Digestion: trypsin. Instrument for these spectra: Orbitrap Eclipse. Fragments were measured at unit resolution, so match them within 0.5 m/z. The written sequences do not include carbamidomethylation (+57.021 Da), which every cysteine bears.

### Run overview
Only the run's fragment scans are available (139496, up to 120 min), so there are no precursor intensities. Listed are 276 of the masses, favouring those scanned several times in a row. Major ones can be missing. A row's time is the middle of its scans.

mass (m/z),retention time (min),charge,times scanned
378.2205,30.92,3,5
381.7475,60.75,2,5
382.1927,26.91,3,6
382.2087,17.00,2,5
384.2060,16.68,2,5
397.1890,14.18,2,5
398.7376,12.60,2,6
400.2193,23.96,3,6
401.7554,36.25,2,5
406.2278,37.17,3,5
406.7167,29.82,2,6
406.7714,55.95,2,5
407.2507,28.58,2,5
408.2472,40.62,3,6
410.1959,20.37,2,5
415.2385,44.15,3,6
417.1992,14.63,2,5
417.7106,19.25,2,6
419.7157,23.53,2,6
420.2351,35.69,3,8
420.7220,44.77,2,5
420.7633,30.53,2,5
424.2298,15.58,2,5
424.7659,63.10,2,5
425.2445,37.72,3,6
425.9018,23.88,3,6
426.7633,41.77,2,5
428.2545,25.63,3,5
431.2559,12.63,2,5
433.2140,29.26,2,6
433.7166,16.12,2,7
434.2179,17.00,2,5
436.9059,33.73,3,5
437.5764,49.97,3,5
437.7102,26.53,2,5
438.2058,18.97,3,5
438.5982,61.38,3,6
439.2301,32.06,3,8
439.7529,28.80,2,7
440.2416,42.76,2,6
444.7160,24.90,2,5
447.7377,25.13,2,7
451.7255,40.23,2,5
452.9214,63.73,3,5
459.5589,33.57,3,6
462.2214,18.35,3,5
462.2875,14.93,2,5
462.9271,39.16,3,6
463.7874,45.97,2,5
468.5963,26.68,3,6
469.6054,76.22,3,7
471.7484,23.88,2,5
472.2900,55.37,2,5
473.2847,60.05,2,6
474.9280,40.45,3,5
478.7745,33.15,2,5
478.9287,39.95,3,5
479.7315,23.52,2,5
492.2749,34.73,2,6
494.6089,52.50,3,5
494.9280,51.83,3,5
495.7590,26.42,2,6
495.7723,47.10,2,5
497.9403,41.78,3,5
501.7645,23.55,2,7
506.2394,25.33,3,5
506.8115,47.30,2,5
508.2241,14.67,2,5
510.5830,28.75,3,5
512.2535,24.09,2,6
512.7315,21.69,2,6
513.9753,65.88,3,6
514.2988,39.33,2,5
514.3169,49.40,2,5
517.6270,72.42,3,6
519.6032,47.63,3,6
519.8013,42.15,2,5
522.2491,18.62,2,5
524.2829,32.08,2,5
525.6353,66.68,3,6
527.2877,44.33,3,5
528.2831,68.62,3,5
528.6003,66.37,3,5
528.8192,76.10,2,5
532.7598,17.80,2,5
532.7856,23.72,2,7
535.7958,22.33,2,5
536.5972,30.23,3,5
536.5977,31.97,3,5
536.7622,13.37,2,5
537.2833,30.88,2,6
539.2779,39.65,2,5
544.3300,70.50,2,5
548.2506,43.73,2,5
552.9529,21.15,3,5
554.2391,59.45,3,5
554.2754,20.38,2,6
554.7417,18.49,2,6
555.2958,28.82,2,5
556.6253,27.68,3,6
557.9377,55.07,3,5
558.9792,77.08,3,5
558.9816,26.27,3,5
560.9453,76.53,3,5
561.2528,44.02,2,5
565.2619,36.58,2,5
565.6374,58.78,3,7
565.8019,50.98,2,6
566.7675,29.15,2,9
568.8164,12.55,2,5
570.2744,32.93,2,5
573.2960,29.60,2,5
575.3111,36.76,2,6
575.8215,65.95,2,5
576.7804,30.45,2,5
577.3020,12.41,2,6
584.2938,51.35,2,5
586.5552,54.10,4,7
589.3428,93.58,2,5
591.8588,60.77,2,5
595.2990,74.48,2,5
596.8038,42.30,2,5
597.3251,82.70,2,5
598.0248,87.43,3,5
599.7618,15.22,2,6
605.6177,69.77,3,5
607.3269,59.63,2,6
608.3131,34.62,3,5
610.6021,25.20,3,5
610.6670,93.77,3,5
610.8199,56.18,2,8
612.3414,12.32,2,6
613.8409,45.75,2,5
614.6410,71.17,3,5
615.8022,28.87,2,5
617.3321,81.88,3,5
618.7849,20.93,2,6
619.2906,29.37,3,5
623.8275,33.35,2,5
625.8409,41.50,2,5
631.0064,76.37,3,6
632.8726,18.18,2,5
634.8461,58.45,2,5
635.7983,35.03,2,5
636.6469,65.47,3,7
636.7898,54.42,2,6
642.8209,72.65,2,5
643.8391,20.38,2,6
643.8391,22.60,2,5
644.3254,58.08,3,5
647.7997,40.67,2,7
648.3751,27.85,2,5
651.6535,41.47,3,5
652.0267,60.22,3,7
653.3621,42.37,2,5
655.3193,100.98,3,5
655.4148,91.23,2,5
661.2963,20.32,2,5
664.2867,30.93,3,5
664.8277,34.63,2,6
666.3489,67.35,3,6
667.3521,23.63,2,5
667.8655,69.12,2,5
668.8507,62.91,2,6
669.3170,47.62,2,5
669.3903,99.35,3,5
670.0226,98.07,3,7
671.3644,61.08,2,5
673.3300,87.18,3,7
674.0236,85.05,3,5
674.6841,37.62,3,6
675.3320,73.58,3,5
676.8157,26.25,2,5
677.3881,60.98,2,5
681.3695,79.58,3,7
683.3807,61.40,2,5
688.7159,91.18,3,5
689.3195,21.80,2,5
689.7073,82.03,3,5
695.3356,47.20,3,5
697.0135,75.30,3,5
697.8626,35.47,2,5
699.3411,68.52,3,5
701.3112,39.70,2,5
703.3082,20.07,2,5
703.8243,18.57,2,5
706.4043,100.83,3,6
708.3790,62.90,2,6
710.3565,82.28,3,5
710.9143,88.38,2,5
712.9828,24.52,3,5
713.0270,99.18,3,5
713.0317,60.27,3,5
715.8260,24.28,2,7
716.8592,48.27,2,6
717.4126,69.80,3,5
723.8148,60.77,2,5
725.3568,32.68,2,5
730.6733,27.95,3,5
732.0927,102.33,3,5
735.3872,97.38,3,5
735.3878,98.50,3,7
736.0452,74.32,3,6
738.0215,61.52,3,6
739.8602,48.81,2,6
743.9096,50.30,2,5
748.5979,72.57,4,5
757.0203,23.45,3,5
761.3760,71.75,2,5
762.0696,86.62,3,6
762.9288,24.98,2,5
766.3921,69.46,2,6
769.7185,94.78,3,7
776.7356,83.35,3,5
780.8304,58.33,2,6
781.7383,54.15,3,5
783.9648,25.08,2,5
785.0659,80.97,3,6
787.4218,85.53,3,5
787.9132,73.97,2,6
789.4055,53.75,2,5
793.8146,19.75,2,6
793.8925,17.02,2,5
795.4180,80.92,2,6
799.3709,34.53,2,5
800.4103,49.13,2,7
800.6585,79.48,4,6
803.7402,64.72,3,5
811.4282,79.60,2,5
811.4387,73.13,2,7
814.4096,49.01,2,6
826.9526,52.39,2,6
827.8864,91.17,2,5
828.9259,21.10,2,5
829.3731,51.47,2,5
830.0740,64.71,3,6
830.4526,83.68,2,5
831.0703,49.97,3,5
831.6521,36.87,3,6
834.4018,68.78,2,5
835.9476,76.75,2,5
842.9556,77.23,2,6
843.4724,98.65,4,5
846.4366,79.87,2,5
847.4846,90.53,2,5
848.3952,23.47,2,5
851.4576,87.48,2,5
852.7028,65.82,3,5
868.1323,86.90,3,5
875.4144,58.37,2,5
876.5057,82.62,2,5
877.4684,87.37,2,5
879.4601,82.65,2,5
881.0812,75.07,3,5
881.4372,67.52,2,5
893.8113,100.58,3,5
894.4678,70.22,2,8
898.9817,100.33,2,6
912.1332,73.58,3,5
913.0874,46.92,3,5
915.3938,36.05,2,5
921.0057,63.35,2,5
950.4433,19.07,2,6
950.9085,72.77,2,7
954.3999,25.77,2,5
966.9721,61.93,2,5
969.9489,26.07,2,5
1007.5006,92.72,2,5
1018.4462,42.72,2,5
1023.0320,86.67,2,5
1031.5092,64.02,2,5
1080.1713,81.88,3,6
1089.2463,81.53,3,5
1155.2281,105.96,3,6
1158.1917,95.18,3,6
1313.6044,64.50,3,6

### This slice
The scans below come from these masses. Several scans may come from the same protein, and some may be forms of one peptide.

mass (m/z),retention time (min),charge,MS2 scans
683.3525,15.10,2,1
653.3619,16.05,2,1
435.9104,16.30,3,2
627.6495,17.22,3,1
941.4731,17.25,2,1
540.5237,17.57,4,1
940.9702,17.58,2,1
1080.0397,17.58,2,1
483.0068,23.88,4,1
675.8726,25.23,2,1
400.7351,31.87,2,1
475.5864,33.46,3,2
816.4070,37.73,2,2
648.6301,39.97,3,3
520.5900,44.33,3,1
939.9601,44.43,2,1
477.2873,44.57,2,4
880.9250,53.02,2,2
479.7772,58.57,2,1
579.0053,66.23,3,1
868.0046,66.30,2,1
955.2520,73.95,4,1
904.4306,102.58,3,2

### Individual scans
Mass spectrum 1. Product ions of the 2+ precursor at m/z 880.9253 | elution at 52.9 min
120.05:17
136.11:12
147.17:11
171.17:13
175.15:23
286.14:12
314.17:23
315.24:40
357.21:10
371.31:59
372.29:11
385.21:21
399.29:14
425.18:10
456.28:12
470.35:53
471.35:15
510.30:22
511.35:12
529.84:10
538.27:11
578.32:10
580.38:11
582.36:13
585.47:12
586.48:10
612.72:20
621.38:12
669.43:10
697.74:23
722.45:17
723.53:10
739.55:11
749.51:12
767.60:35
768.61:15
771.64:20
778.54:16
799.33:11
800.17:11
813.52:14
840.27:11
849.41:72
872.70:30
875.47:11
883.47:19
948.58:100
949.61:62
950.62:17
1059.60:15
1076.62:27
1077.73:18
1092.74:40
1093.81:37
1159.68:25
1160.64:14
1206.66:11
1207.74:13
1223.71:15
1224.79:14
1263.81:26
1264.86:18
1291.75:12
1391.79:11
Possible peptides:
1. YGFGLM(ox)QPEHDVPVR [0.99]
Peak identities:
ion	m/z
y1	175.15
y3	371.31
y4	470.35
y5	585.47
y6	722.45
y8	948.58
y9	1076.62
y10	1223.71
b4	425.18
b5	538.27
b7	813.52
b11	1291.75
y9-17	1059.60
y10-17	1206.66
a5	510.30
imm(F)	120.05
y3 M+1	372.29
y4 M+1	471.35
y8 M+1	949.61
y9 M+1	1077.73
y10 M+1	1224.79

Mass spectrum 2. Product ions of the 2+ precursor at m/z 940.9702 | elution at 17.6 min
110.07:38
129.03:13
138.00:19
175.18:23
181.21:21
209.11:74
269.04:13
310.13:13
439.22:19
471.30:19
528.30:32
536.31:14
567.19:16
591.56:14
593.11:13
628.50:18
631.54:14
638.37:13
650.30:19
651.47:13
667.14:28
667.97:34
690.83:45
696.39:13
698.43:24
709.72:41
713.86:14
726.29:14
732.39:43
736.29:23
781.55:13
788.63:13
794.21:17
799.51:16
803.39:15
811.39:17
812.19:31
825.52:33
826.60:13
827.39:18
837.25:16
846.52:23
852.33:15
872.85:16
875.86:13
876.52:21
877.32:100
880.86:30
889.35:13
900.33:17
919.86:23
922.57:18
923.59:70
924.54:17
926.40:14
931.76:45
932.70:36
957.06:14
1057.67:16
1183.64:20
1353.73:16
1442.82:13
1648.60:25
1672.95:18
Possible peptides:
1. HATEQEKTEEGLGPNIK [0.99]
Peak identities:
ion	m/z
y4	471.30
y5	528.30
y7	698.43
y8	827.39
y10	1057.67
y13	1442.82
y15	1672.95
b2	209.11
b3	310.13
b4	439.22
b5	567.19
b6	696.39
b10	1183.64
b12	1353.73
b15^2	811.39
y1-18	129.03
a2	181.21
precursor-18^2	931.76

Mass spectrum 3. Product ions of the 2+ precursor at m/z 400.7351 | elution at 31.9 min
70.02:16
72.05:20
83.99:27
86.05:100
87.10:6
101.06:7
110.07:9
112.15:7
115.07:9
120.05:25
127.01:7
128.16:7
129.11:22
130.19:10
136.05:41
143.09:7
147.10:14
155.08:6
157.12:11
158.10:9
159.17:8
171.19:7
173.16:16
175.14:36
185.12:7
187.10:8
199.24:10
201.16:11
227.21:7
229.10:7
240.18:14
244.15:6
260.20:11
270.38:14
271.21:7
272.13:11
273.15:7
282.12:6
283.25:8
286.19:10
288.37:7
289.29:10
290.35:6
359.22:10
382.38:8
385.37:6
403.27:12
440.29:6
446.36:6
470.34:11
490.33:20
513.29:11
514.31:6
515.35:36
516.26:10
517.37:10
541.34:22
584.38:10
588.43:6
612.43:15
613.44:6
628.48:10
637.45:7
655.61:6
Possible peptides: not identified

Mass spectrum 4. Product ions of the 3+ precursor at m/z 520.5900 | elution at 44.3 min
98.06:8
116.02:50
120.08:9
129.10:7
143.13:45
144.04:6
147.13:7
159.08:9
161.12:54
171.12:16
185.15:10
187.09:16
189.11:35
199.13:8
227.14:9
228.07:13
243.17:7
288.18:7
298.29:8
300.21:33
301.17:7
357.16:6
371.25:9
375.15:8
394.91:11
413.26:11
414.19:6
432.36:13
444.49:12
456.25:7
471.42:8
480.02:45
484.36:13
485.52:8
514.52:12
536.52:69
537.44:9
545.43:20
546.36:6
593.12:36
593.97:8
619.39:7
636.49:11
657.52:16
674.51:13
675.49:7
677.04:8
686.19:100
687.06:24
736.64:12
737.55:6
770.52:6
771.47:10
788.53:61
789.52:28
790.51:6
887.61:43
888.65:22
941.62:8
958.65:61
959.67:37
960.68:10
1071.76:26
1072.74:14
Possible peptides:
1. DEEINQQSQLVEK [0.65]
2. VSGGNEQTLEAETPK [0.15]
Another sequence also explains some of the peaks.
Peak identities (top candidate):
ion	m/z
y1	147.13
y3	375.15
y8^2	480.02
b10^2	593.12
y1-18	129.10
b2-18	227.14

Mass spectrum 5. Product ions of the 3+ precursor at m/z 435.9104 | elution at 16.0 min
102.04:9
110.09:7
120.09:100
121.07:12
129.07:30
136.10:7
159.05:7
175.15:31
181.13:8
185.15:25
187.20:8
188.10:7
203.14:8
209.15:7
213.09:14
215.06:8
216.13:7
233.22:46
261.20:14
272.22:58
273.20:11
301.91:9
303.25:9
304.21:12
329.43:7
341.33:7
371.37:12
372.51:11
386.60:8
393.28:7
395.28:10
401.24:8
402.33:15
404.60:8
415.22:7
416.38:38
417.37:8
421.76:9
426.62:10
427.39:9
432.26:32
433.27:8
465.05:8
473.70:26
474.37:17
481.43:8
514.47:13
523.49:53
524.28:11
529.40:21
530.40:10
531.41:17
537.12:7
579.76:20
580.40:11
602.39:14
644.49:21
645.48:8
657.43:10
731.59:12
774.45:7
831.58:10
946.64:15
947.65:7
Possible peptides:
1. FLVDSSKKEPR [0.99]
Peak identities:
ion	m/z
y1	175.15
y2	272.22
y3	401.24
y4	529.40
y5	657.43
y5^2	329.43
y7	831.58
y7^2	416.38
y8	946.64
y8^2	473.70
y9^2	523.49
y10^2	579.76
b2	261.20
y9-18^2	514.47
a2	233.22
imm(F)	120.09
y4 M+1	530.40
y8 M+1	947.65

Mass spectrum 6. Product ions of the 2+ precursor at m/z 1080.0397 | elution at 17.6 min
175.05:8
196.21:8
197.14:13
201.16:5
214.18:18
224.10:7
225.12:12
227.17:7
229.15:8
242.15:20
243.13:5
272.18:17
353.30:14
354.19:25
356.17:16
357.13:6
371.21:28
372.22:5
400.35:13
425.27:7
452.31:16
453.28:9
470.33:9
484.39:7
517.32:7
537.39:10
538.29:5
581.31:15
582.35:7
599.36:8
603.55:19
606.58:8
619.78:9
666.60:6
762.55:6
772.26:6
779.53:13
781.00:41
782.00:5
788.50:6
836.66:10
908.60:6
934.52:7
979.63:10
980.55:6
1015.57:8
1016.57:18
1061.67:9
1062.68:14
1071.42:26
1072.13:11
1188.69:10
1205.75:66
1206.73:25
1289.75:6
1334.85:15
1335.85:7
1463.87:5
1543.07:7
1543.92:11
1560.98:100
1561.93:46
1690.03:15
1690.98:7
Possible peptides:
1. QLEVEPEEPEAENKHKPR [0.99]
Peak identities:
ion	m/z
y1	175.05
y2	272.18
y3	400.35
y4	537.39
y6	779.53
y7	908.60
y8	979.63
y10	1205.75
y10^2	603.55
y11	1334.85
y12	1463.87
y13	1560.98
y13^2	781.00
y14	1690.03
b2	242.15
b3	371.21
b4	470.33
b5	599.36
y6-17	762.55
y10-17	1188.69
y13-17	1543.92
y14-18^2	836.66
b2-18	224.10
b2-17	225.12
b3-18	353.30
b3-17	354.19
b4-18	452.31
b5-18	581.31
a2	214.18
precursor-18^2	1071.42
b3 M+1	372.22
y8 M+1	980.55
y10 M+1	1206.73
y11 M+1	1335.85
y13 M+1	1561.93
y14 M+1	1690.98

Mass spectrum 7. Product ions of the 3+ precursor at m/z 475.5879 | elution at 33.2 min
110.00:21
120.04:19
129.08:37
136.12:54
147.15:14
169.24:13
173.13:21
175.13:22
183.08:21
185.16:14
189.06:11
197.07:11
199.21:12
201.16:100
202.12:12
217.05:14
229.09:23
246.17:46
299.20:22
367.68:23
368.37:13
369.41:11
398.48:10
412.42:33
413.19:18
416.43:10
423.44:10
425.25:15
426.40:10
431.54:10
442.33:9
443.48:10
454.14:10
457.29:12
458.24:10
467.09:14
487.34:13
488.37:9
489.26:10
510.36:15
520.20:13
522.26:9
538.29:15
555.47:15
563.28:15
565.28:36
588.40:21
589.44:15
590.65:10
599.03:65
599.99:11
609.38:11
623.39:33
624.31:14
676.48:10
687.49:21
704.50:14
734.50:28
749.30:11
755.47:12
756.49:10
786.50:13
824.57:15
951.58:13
Possible peptides:
1. DLSDGIHVVKDAR [0.98]
Peak identities:
ion	m/z
y1	175.13
y2	246.17
y4	489.26
y5	588.40
y6	687.49
y7	824.57
y7^2	412.42
y10^2	555.47
y11^2	599.03
a2	201.16
imm(H)	110.00

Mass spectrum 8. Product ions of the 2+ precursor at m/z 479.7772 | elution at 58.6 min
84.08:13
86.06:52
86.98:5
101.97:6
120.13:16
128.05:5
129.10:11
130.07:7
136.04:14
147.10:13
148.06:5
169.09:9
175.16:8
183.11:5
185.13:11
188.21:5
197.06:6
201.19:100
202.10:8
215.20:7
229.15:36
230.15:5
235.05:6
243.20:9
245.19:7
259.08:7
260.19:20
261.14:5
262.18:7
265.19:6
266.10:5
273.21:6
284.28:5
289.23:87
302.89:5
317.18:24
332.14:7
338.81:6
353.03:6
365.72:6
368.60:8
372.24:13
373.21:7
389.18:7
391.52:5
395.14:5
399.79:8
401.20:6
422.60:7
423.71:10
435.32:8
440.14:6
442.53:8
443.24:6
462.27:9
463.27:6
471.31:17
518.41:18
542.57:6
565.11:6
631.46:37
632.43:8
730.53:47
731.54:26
Possible peptides:
1. DIVLEEIK [0.98]
Peak identities:
ion	m/z
y1	147.10
y2	260.19
y3	389.18
y4	518.41
y5	631.46
y6	730.53
b2	229.15
y1-18	129.10
y2-17	243.20
y3-17	372.24
a2	201.19
imm(L/I)	86.06
y5 M+1	632.43
y6 M+1	731.54

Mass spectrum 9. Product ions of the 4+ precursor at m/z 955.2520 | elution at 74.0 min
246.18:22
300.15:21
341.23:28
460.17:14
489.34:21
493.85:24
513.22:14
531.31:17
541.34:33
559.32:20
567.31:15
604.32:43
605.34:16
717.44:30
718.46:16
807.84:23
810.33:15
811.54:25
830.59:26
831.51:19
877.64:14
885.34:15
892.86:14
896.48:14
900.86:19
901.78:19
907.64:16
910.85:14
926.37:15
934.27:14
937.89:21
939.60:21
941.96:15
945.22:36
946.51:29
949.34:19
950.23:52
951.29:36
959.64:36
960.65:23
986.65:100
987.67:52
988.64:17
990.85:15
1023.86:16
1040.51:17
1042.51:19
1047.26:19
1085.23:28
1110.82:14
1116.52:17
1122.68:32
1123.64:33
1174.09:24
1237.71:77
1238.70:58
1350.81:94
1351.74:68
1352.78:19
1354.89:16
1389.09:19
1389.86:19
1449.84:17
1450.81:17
Possible peptides:
1. SPDPGILAYKPGSESVHTVDKPTSPSAIPDVLQVSTK [0.90]
Peak identities:
ion	m/z
y9	986.65
y9^2	493.85
y13	1354.89
y18^2	941.96
y21^2	1110.82
y27^2	1389.09
y27^3	926.37
y30^3	1047.26
b3	300.15
b6	567.31
b28^3	945.22
b9-18	896.48
b19-18^2	959.64
b10 or y20^2	1042.51
y32^3 or b11-17	1122.68
y9 M+1	987.67

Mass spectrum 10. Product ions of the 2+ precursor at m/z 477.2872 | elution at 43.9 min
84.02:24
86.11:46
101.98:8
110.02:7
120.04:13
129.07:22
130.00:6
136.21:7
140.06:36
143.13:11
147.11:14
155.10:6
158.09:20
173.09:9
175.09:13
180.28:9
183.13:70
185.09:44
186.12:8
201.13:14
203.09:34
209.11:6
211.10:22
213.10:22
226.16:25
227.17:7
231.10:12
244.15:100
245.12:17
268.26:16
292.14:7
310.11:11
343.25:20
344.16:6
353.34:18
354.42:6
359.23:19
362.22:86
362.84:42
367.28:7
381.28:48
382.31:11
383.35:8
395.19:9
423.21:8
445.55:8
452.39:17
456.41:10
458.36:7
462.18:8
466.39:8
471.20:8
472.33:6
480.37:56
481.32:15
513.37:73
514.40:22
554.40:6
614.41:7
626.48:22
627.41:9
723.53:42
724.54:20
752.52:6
Possible peptides:
1. ETPIGLVPK [0.99]
Peak identities:
ion	m/z
y1	147.11
y2	244.15
y3	343.25
y4	456.41
y5	513.37
y6	626.48
y7	723.53
y7^2	362.22
b2	231.10
y1-18	129.07
y2-18	226.16
b2-18	213.10
b3-18	310.11
b4-18	423.21
a2	203.09
imm(L/I)	86.11
y5 M+1	514.40
y6 M+1	627.41
y7 M+1	724.54

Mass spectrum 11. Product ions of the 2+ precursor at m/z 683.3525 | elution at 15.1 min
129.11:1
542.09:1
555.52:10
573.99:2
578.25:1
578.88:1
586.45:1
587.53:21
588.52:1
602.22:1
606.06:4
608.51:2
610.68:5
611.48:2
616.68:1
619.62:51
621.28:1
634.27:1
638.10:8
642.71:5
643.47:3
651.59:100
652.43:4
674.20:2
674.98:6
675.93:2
Possible peptides:
1. M(ox)RAEM(ox)ELGLRK [0.90]
Peak identities:
ion	m/z
b5	651.59
precursor-18^2	674.20
b5 M+1	652.43

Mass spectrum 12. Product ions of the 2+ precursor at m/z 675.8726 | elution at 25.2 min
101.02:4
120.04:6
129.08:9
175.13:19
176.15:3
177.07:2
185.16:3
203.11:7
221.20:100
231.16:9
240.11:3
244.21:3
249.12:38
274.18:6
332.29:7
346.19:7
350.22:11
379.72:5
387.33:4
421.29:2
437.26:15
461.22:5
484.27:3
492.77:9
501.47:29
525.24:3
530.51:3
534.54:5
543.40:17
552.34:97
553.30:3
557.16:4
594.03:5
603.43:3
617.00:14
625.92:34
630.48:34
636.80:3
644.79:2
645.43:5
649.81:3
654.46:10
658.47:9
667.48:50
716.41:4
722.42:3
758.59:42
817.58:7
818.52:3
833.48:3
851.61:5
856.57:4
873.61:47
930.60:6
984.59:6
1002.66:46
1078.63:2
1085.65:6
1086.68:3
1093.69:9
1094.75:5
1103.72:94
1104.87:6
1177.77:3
Possible peptides:
1. EKYLTVQNTVR [0.60]
Peak identities:
ion	m/z
y1	175.13
y2	274.18
y7	817.58
y8	930.60
y9	1093.69
b3	421.29
b2-18	240.11
y7 M+1	818.52
y9 M+1	1094.75

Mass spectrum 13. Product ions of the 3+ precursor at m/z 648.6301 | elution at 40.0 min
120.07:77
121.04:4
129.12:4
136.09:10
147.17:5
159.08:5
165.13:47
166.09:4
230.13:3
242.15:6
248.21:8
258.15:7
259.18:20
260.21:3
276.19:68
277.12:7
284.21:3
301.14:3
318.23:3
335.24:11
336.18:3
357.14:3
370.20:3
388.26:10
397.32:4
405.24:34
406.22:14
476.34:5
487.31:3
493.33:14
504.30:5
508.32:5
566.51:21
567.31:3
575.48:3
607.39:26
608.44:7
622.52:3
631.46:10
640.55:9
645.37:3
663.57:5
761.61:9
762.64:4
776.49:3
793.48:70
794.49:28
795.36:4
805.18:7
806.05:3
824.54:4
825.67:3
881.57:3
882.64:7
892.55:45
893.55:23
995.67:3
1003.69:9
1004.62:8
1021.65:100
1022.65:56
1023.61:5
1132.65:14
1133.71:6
Possible peptides:
1. M(ox)EKVQLEFENQEM(ox)EK [0.99]
Peak identities:
ion	m/z
y1	147.17
y2	276.19
b3	405.24
b4	504.30
b8	1021.65
y2-18	258.15
y6-18	776.49
b3-17	388.26
b4-17	487.31
b8-18	1003.69
b9-18	1132.65
b2-18 or y2-17	259.18
b12^2 or y12-18^2	761.61
imm(F)	120.07
b8 M+1	1022.65
b9-18 M+1	1133.71

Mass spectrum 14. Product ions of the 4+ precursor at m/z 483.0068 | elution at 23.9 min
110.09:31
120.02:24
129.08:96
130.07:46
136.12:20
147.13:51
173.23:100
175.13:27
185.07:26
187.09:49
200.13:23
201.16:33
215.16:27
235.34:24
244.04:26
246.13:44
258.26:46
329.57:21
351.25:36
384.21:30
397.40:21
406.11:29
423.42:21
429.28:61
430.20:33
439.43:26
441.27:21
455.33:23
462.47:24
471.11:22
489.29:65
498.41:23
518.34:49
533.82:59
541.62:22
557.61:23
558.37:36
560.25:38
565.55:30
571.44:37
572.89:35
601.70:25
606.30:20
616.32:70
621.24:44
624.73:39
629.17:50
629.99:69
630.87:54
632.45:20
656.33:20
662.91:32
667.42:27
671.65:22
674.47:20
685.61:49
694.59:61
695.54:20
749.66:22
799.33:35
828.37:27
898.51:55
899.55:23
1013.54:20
Possible peptides:
1. AKQTLENERGELANEVK [0.99]
Peak identities:
ion	m/z
y1	147.13
y2	246.13
y4	489.29
y5	560.25
y10^2	572.89
y11^2	629.99
y12^2	694.59
b2	200.13
b4	429.28
b4^2	215.16
b11^2	629.17
b12^2	685.61
y1-18	129.08
y6-17	656.33

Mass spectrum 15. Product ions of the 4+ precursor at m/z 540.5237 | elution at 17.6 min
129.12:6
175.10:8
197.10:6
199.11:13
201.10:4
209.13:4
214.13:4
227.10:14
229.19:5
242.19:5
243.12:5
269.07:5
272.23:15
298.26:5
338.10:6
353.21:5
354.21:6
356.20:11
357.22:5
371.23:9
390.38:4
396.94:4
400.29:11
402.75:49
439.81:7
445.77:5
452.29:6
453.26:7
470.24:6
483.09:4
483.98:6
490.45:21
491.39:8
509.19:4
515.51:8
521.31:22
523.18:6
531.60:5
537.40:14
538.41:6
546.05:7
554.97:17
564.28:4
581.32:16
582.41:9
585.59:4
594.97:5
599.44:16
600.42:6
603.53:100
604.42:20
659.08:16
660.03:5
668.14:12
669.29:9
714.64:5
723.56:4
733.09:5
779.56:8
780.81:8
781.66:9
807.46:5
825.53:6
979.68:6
Same neutral mass as scan 6, at another charge and at about the same time. The peaks in common include scan 6's b5, y1, y2, y3, y4, y6, y8 and y10^2.
Possible peptides:
1. QLEVEPEEPEAENKHKPR [0.99]
Peak identities:
ion	m/z
y1	175.10
y2	272.23
y3	400.29
y4	537.40
y6	779.56
y8	979.68
y8^2	490.45
y9^2	554.97
y10^2	603.53
y10^3	402.75
y11^2	668.14
y13^3	521.31
b2	242.19
b3	371.23
b4	470.24
b5	599.44
b7	825.53
y11-18^2	659.08
b3-18	353.21
b3-17	354.21
b4-18	452.29
b4-17	453.26
b5-18	581.32
b7-18	807.46
a2	214.13
y4 M+1	538.41
b5 M+1	600.42

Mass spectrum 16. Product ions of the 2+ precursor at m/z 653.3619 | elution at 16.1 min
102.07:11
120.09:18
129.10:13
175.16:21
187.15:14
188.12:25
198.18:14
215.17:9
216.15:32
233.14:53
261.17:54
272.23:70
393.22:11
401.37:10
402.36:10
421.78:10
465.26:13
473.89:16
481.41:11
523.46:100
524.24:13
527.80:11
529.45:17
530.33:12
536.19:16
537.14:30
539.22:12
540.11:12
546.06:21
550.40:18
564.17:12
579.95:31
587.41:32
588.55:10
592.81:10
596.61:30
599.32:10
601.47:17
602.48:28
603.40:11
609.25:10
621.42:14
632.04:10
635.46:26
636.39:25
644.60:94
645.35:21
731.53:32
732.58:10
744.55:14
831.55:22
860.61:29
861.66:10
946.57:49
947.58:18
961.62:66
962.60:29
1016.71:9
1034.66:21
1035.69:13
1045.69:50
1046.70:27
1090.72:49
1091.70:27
Same neutral mass as scan 5, in a different charge state and at about the same time. The peaks in common include scan 5's y2, y3, y4, y7, y8, y8^2, y9^2 and y10^2.
Possible peptides:
1. FLVDSSKKEPR [0.99]
Peak identities:
ion	m/z
y1	175.16
y2	272.23
y3	401.37
y4	529.45
y6	744.55
y7	831.55
y8	946.57
y8^2	473.89
y9	1045.69
y9^2	523.46
y10^2	579.95
b2	261.17
b9	1034.66
a2	233.14
a6	621.42
precursor-18^2	644.60
y8 M+1	947.58
b9 M+1	1035.69
y9 M+1	1046.70

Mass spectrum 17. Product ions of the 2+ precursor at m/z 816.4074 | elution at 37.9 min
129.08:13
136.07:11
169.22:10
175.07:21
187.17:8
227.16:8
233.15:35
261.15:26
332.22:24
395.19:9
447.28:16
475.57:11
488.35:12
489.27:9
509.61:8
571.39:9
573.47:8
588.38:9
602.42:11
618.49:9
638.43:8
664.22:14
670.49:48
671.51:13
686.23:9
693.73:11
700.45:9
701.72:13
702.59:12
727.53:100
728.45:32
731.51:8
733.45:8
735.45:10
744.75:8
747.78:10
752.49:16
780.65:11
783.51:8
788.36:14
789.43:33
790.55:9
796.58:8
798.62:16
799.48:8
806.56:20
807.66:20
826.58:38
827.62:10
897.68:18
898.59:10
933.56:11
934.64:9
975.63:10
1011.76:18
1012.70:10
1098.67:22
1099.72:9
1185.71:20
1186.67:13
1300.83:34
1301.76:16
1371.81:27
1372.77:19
Possible peptides:
1. M(ox)LADSSNAVGPPTTVR [0.99]
Peak identities:
ion	m/z
y1	175.07
y5	573.47
y6	670.49
y7	727.53
y8	826.58
y9	897.68
y10	1011.76
y11	1098.67
y12	1185.71
y13	1300.83
y14	1371.81
b2	261.15
b3	332.22
b4	447.28
b7	735.45
b8	806.56
b8-18	788.36
b8-17	789.43
a2	233.15
precursor-18^2	807.66
y6 M+1	671.51
y7 M+1	728.45
b8-17 M+1	790.55
y8 M+1	827.62
y9 M+1	898.59
y10 M+1	1012.70
y11 M+1	1099.72
y12 M+1	1186.67
y13 M+1	1301.76
y14 M+1	1372.77

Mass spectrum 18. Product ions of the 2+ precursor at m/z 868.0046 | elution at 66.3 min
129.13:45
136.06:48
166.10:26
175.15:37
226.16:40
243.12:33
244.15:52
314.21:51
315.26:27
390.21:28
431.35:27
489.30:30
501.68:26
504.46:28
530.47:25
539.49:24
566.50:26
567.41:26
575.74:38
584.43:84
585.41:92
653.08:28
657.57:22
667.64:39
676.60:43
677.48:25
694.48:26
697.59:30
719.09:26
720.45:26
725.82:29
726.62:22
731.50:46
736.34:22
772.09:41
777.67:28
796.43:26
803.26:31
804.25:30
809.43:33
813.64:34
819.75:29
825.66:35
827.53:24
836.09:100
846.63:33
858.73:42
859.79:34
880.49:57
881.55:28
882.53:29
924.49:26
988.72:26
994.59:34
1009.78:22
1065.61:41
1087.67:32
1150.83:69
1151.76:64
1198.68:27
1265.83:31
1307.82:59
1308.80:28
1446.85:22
Possible peptides:
1. LLDKDPDLPVVVVANK [0.90]
Peak identities:
ion	m/z
y4	431.35
y5	530.47
y8	825.66
y11	1150.83
y12	1265.83
y13^2	697.59
b5	585.41
b9^2	504.46
b12^2	653.08
y1-18	129.13
y2-18	243.12
a8	882.53
a3 or y3-18	314.21
precursor-18^2	858.73

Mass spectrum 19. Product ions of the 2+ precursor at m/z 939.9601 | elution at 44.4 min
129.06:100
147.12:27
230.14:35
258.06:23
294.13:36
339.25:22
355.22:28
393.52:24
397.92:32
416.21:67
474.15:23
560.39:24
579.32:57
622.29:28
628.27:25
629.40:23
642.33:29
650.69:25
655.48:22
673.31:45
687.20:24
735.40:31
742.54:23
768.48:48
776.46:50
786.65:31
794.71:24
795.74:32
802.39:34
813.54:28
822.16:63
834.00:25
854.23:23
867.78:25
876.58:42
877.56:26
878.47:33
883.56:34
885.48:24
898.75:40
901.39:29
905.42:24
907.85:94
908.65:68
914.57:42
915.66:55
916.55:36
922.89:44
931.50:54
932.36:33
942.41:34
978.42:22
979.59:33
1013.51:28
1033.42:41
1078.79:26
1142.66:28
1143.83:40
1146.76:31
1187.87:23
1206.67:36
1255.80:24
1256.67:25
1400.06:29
Possible peptides:
1. GDKDGSLEVTGQLGEVM(ox)K [0.99]
Peak identities:
ion	m/z
y1	147.12
y2	294.13
y5	579.32
y9	978.42
y11	1206.67
y16^2	854.23
b4	416.21
b6	560.39
b7	673.31
b8	802.39
b9	901.39
y1-18	129.06
b7-18	655.48

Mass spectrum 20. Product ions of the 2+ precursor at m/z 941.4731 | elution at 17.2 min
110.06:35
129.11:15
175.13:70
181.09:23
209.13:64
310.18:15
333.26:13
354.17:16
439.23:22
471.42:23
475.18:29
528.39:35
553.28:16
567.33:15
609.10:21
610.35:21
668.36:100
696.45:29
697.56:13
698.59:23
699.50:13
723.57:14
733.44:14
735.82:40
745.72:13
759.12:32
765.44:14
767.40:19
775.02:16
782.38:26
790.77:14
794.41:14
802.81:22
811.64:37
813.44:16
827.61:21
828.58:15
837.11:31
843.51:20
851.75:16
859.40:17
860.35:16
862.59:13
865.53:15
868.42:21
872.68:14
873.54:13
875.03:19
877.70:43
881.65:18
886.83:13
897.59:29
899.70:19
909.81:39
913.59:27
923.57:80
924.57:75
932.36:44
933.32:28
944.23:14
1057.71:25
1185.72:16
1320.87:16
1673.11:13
Possible peptides:
1. HATEQEKTEEGLGPNIK selected as M+1 [0.99]
Peak identities:
ion	m/z
y4	471.42
y5	528.39
y7	698.59
y8	827.61
y10	1057.71
y11	1185.72
y15^2	837.11
y16^2	872.68
b2	209.13
b3	310.18
b4	439.23
b5	567.33
b6	696.45
b15^2	811.64
a2	181.09
a8	897.59
a6 or b12-18^2	668.36
precursor-18^2	932.36
b6 M+1	697.56
y7 M+1	699.50

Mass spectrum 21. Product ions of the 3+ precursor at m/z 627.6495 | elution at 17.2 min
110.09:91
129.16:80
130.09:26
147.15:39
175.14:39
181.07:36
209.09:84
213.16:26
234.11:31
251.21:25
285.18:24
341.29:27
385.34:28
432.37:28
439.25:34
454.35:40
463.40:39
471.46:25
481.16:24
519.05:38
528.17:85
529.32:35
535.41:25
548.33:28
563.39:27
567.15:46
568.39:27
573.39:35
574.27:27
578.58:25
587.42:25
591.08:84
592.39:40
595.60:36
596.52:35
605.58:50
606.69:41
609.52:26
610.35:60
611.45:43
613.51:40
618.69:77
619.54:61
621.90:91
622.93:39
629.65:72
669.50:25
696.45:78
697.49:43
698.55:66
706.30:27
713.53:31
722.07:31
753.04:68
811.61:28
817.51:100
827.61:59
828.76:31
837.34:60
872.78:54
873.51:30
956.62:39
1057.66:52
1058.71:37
Same neutral mass as scan 2, in a different charge state and at about the same time. The peaks in common include that scan's b4, b5, b6, b15^2, y4, y7, y8 and y10.
Possible peptides:
1. HATEQEKTEEGLGPNIK [0.99]
Peak identities:
ion	m/z
y1	147.15
y4	471.46
y7	698.55
y8	827.61
y9	956.62
y10	1057.66
y13^2	722.07
y15^2	837.34
y16^2	872.78
b2	209.09
b4	439.25
b5	567.15
b6	696.45
b8^2	463.40
b10^2	592.39
b13^2	706.30
b15^2	811.61
y1-18	129.16
a2	181.07
b9^2 or y5	528.17
precursor-18^3	621.90
imm(H)	110.09
b6 M+1	697.49
y8 M+1	828.76
y10 M+1	1058.71

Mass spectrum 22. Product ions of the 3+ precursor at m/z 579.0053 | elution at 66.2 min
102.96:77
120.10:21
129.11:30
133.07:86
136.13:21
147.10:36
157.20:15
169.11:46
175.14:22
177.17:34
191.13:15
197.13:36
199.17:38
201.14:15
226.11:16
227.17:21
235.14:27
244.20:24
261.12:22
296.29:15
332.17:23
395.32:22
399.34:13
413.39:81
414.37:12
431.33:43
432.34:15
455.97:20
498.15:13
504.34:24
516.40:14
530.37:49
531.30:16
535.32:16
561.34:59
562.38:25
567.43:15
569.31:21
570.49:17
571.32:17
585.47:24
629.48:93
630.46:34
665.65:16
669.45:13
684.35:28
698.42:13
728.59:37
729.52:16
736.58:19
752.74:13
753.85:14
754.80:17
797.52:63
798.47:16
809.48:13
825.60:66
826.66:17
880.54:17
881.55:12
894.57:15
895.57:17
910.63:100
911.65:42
Same neutral mass as scan 18, in a different charge state and at about the same time. Recurring here: scan 18's b5, b9^2, y4, y5 and y8.
Possible peptides:
1. LLDKDPDLPVVVVANK [0.99]
Peak identities:
ion	m/z
y1	147.10
y2	261.12
y3	332.17
y4	431.33
y5	530.37
y6	629.48
y7	728.59
y8	825.60
y8^2	413.39
b2	227.17
b5	585.47
b7	797.52
b7^2	399.34
b8	910.63
b8^2	455.97
b9^2	504.34
y1-18	129.11
y2-17	244.20
a2	199.17
y4 M+1	432.34
y5 M+1	531.30
y6 M+1	630.46
y7 M+1	729.52
b7 M+1	798.47
y8 M+1	826.66
b8 M+1	911.65

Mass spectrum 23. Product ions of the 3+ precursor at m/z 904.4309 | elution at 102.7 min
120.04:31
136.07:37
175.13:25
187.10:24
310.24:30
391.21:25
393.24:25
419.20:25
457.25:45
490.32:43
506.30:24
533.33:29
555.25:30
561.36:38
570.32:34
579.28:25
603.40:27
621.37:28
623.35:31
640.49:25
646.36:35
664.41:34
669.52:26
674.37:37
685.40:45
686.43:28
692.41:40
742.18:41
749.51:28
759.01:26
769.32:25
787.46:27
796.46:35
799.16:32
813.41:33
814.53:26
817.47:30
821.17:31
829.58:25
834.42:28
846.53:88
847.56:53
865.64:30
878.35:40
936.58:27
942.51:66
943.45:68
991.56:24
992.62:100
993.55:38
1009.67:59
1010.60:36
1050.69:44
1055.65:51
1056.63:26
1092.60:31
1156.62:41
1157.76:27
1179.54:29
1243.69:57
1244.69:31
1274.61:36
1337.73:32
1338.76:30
Possible peptides:
1. AADGTYILNGDYTLSTLEQDIM(ox)YK [0.90]
Peak identities:
ion	m/z
y2	310.24
y3	457.25
y4	570.32
y5	685.40
y6	813.41
y7	942.51
y8	1055.65
y9	1156.62
y10	1243.69
b6	579.28
b7	692.41
b7-18	674.37
b8-18	787.46
b13-18^2	669.52
imm(Y)	136.07
y8 M+1	1056.63
y9 M+1	1157.76
y10 M+1	1244.69

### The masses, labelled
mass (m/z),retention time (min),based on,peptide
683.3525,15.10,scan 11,M(ox)RAEM(ox)ELGLRK
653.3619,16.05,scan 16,FLVDSSKKEPR
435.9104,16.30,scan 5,FLVDSSKKEPR
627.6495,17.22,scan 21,HATEQEKTEEGLGPNIK
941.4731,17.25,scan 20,HATEQEKTEEGLGPNIK selected as M+1
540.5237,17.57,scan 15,QLEVEPEEPEAENKHKPR
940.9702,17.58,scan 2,HATEQEKTEEGLGPNIK
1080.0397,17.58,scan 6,QLEVEPEEPEAENKHKPR
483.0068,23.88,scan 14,AKQTLENERGELANEVK
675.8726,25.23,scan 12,EKYLTVQNTVR (uncertain)
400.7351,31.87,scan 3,unassigned
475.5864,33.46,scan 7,DLSDGIHVVKDAR
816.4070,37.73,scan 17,M(ox)LADSSNAVGPPTTVR
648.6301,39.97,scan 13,M(ox)EKVQLEFENQEM(ox)EK
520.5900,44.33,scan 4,DEEINQQSQLVEK (uncertain)
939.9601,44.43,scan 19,GDKDGSLEVTGQLGEVM(ox)K
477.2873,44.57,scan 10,ETPIGLVPK
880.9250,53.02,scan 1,YGFGLM(ox)QPEHDVPVR
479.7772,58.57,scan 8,DIVLEEIK
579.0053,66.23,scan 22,LLDKDPDLPVVVVANK
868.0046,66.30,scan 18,LLDKDPDLPVVVVANK
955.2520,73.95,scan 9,SPDPGILAYKPGSESVHTVDKPTSPSAIPDVLQVSTK
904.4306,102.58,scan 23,AADGTYILNGDYTLSTLEQDIM(ox)YK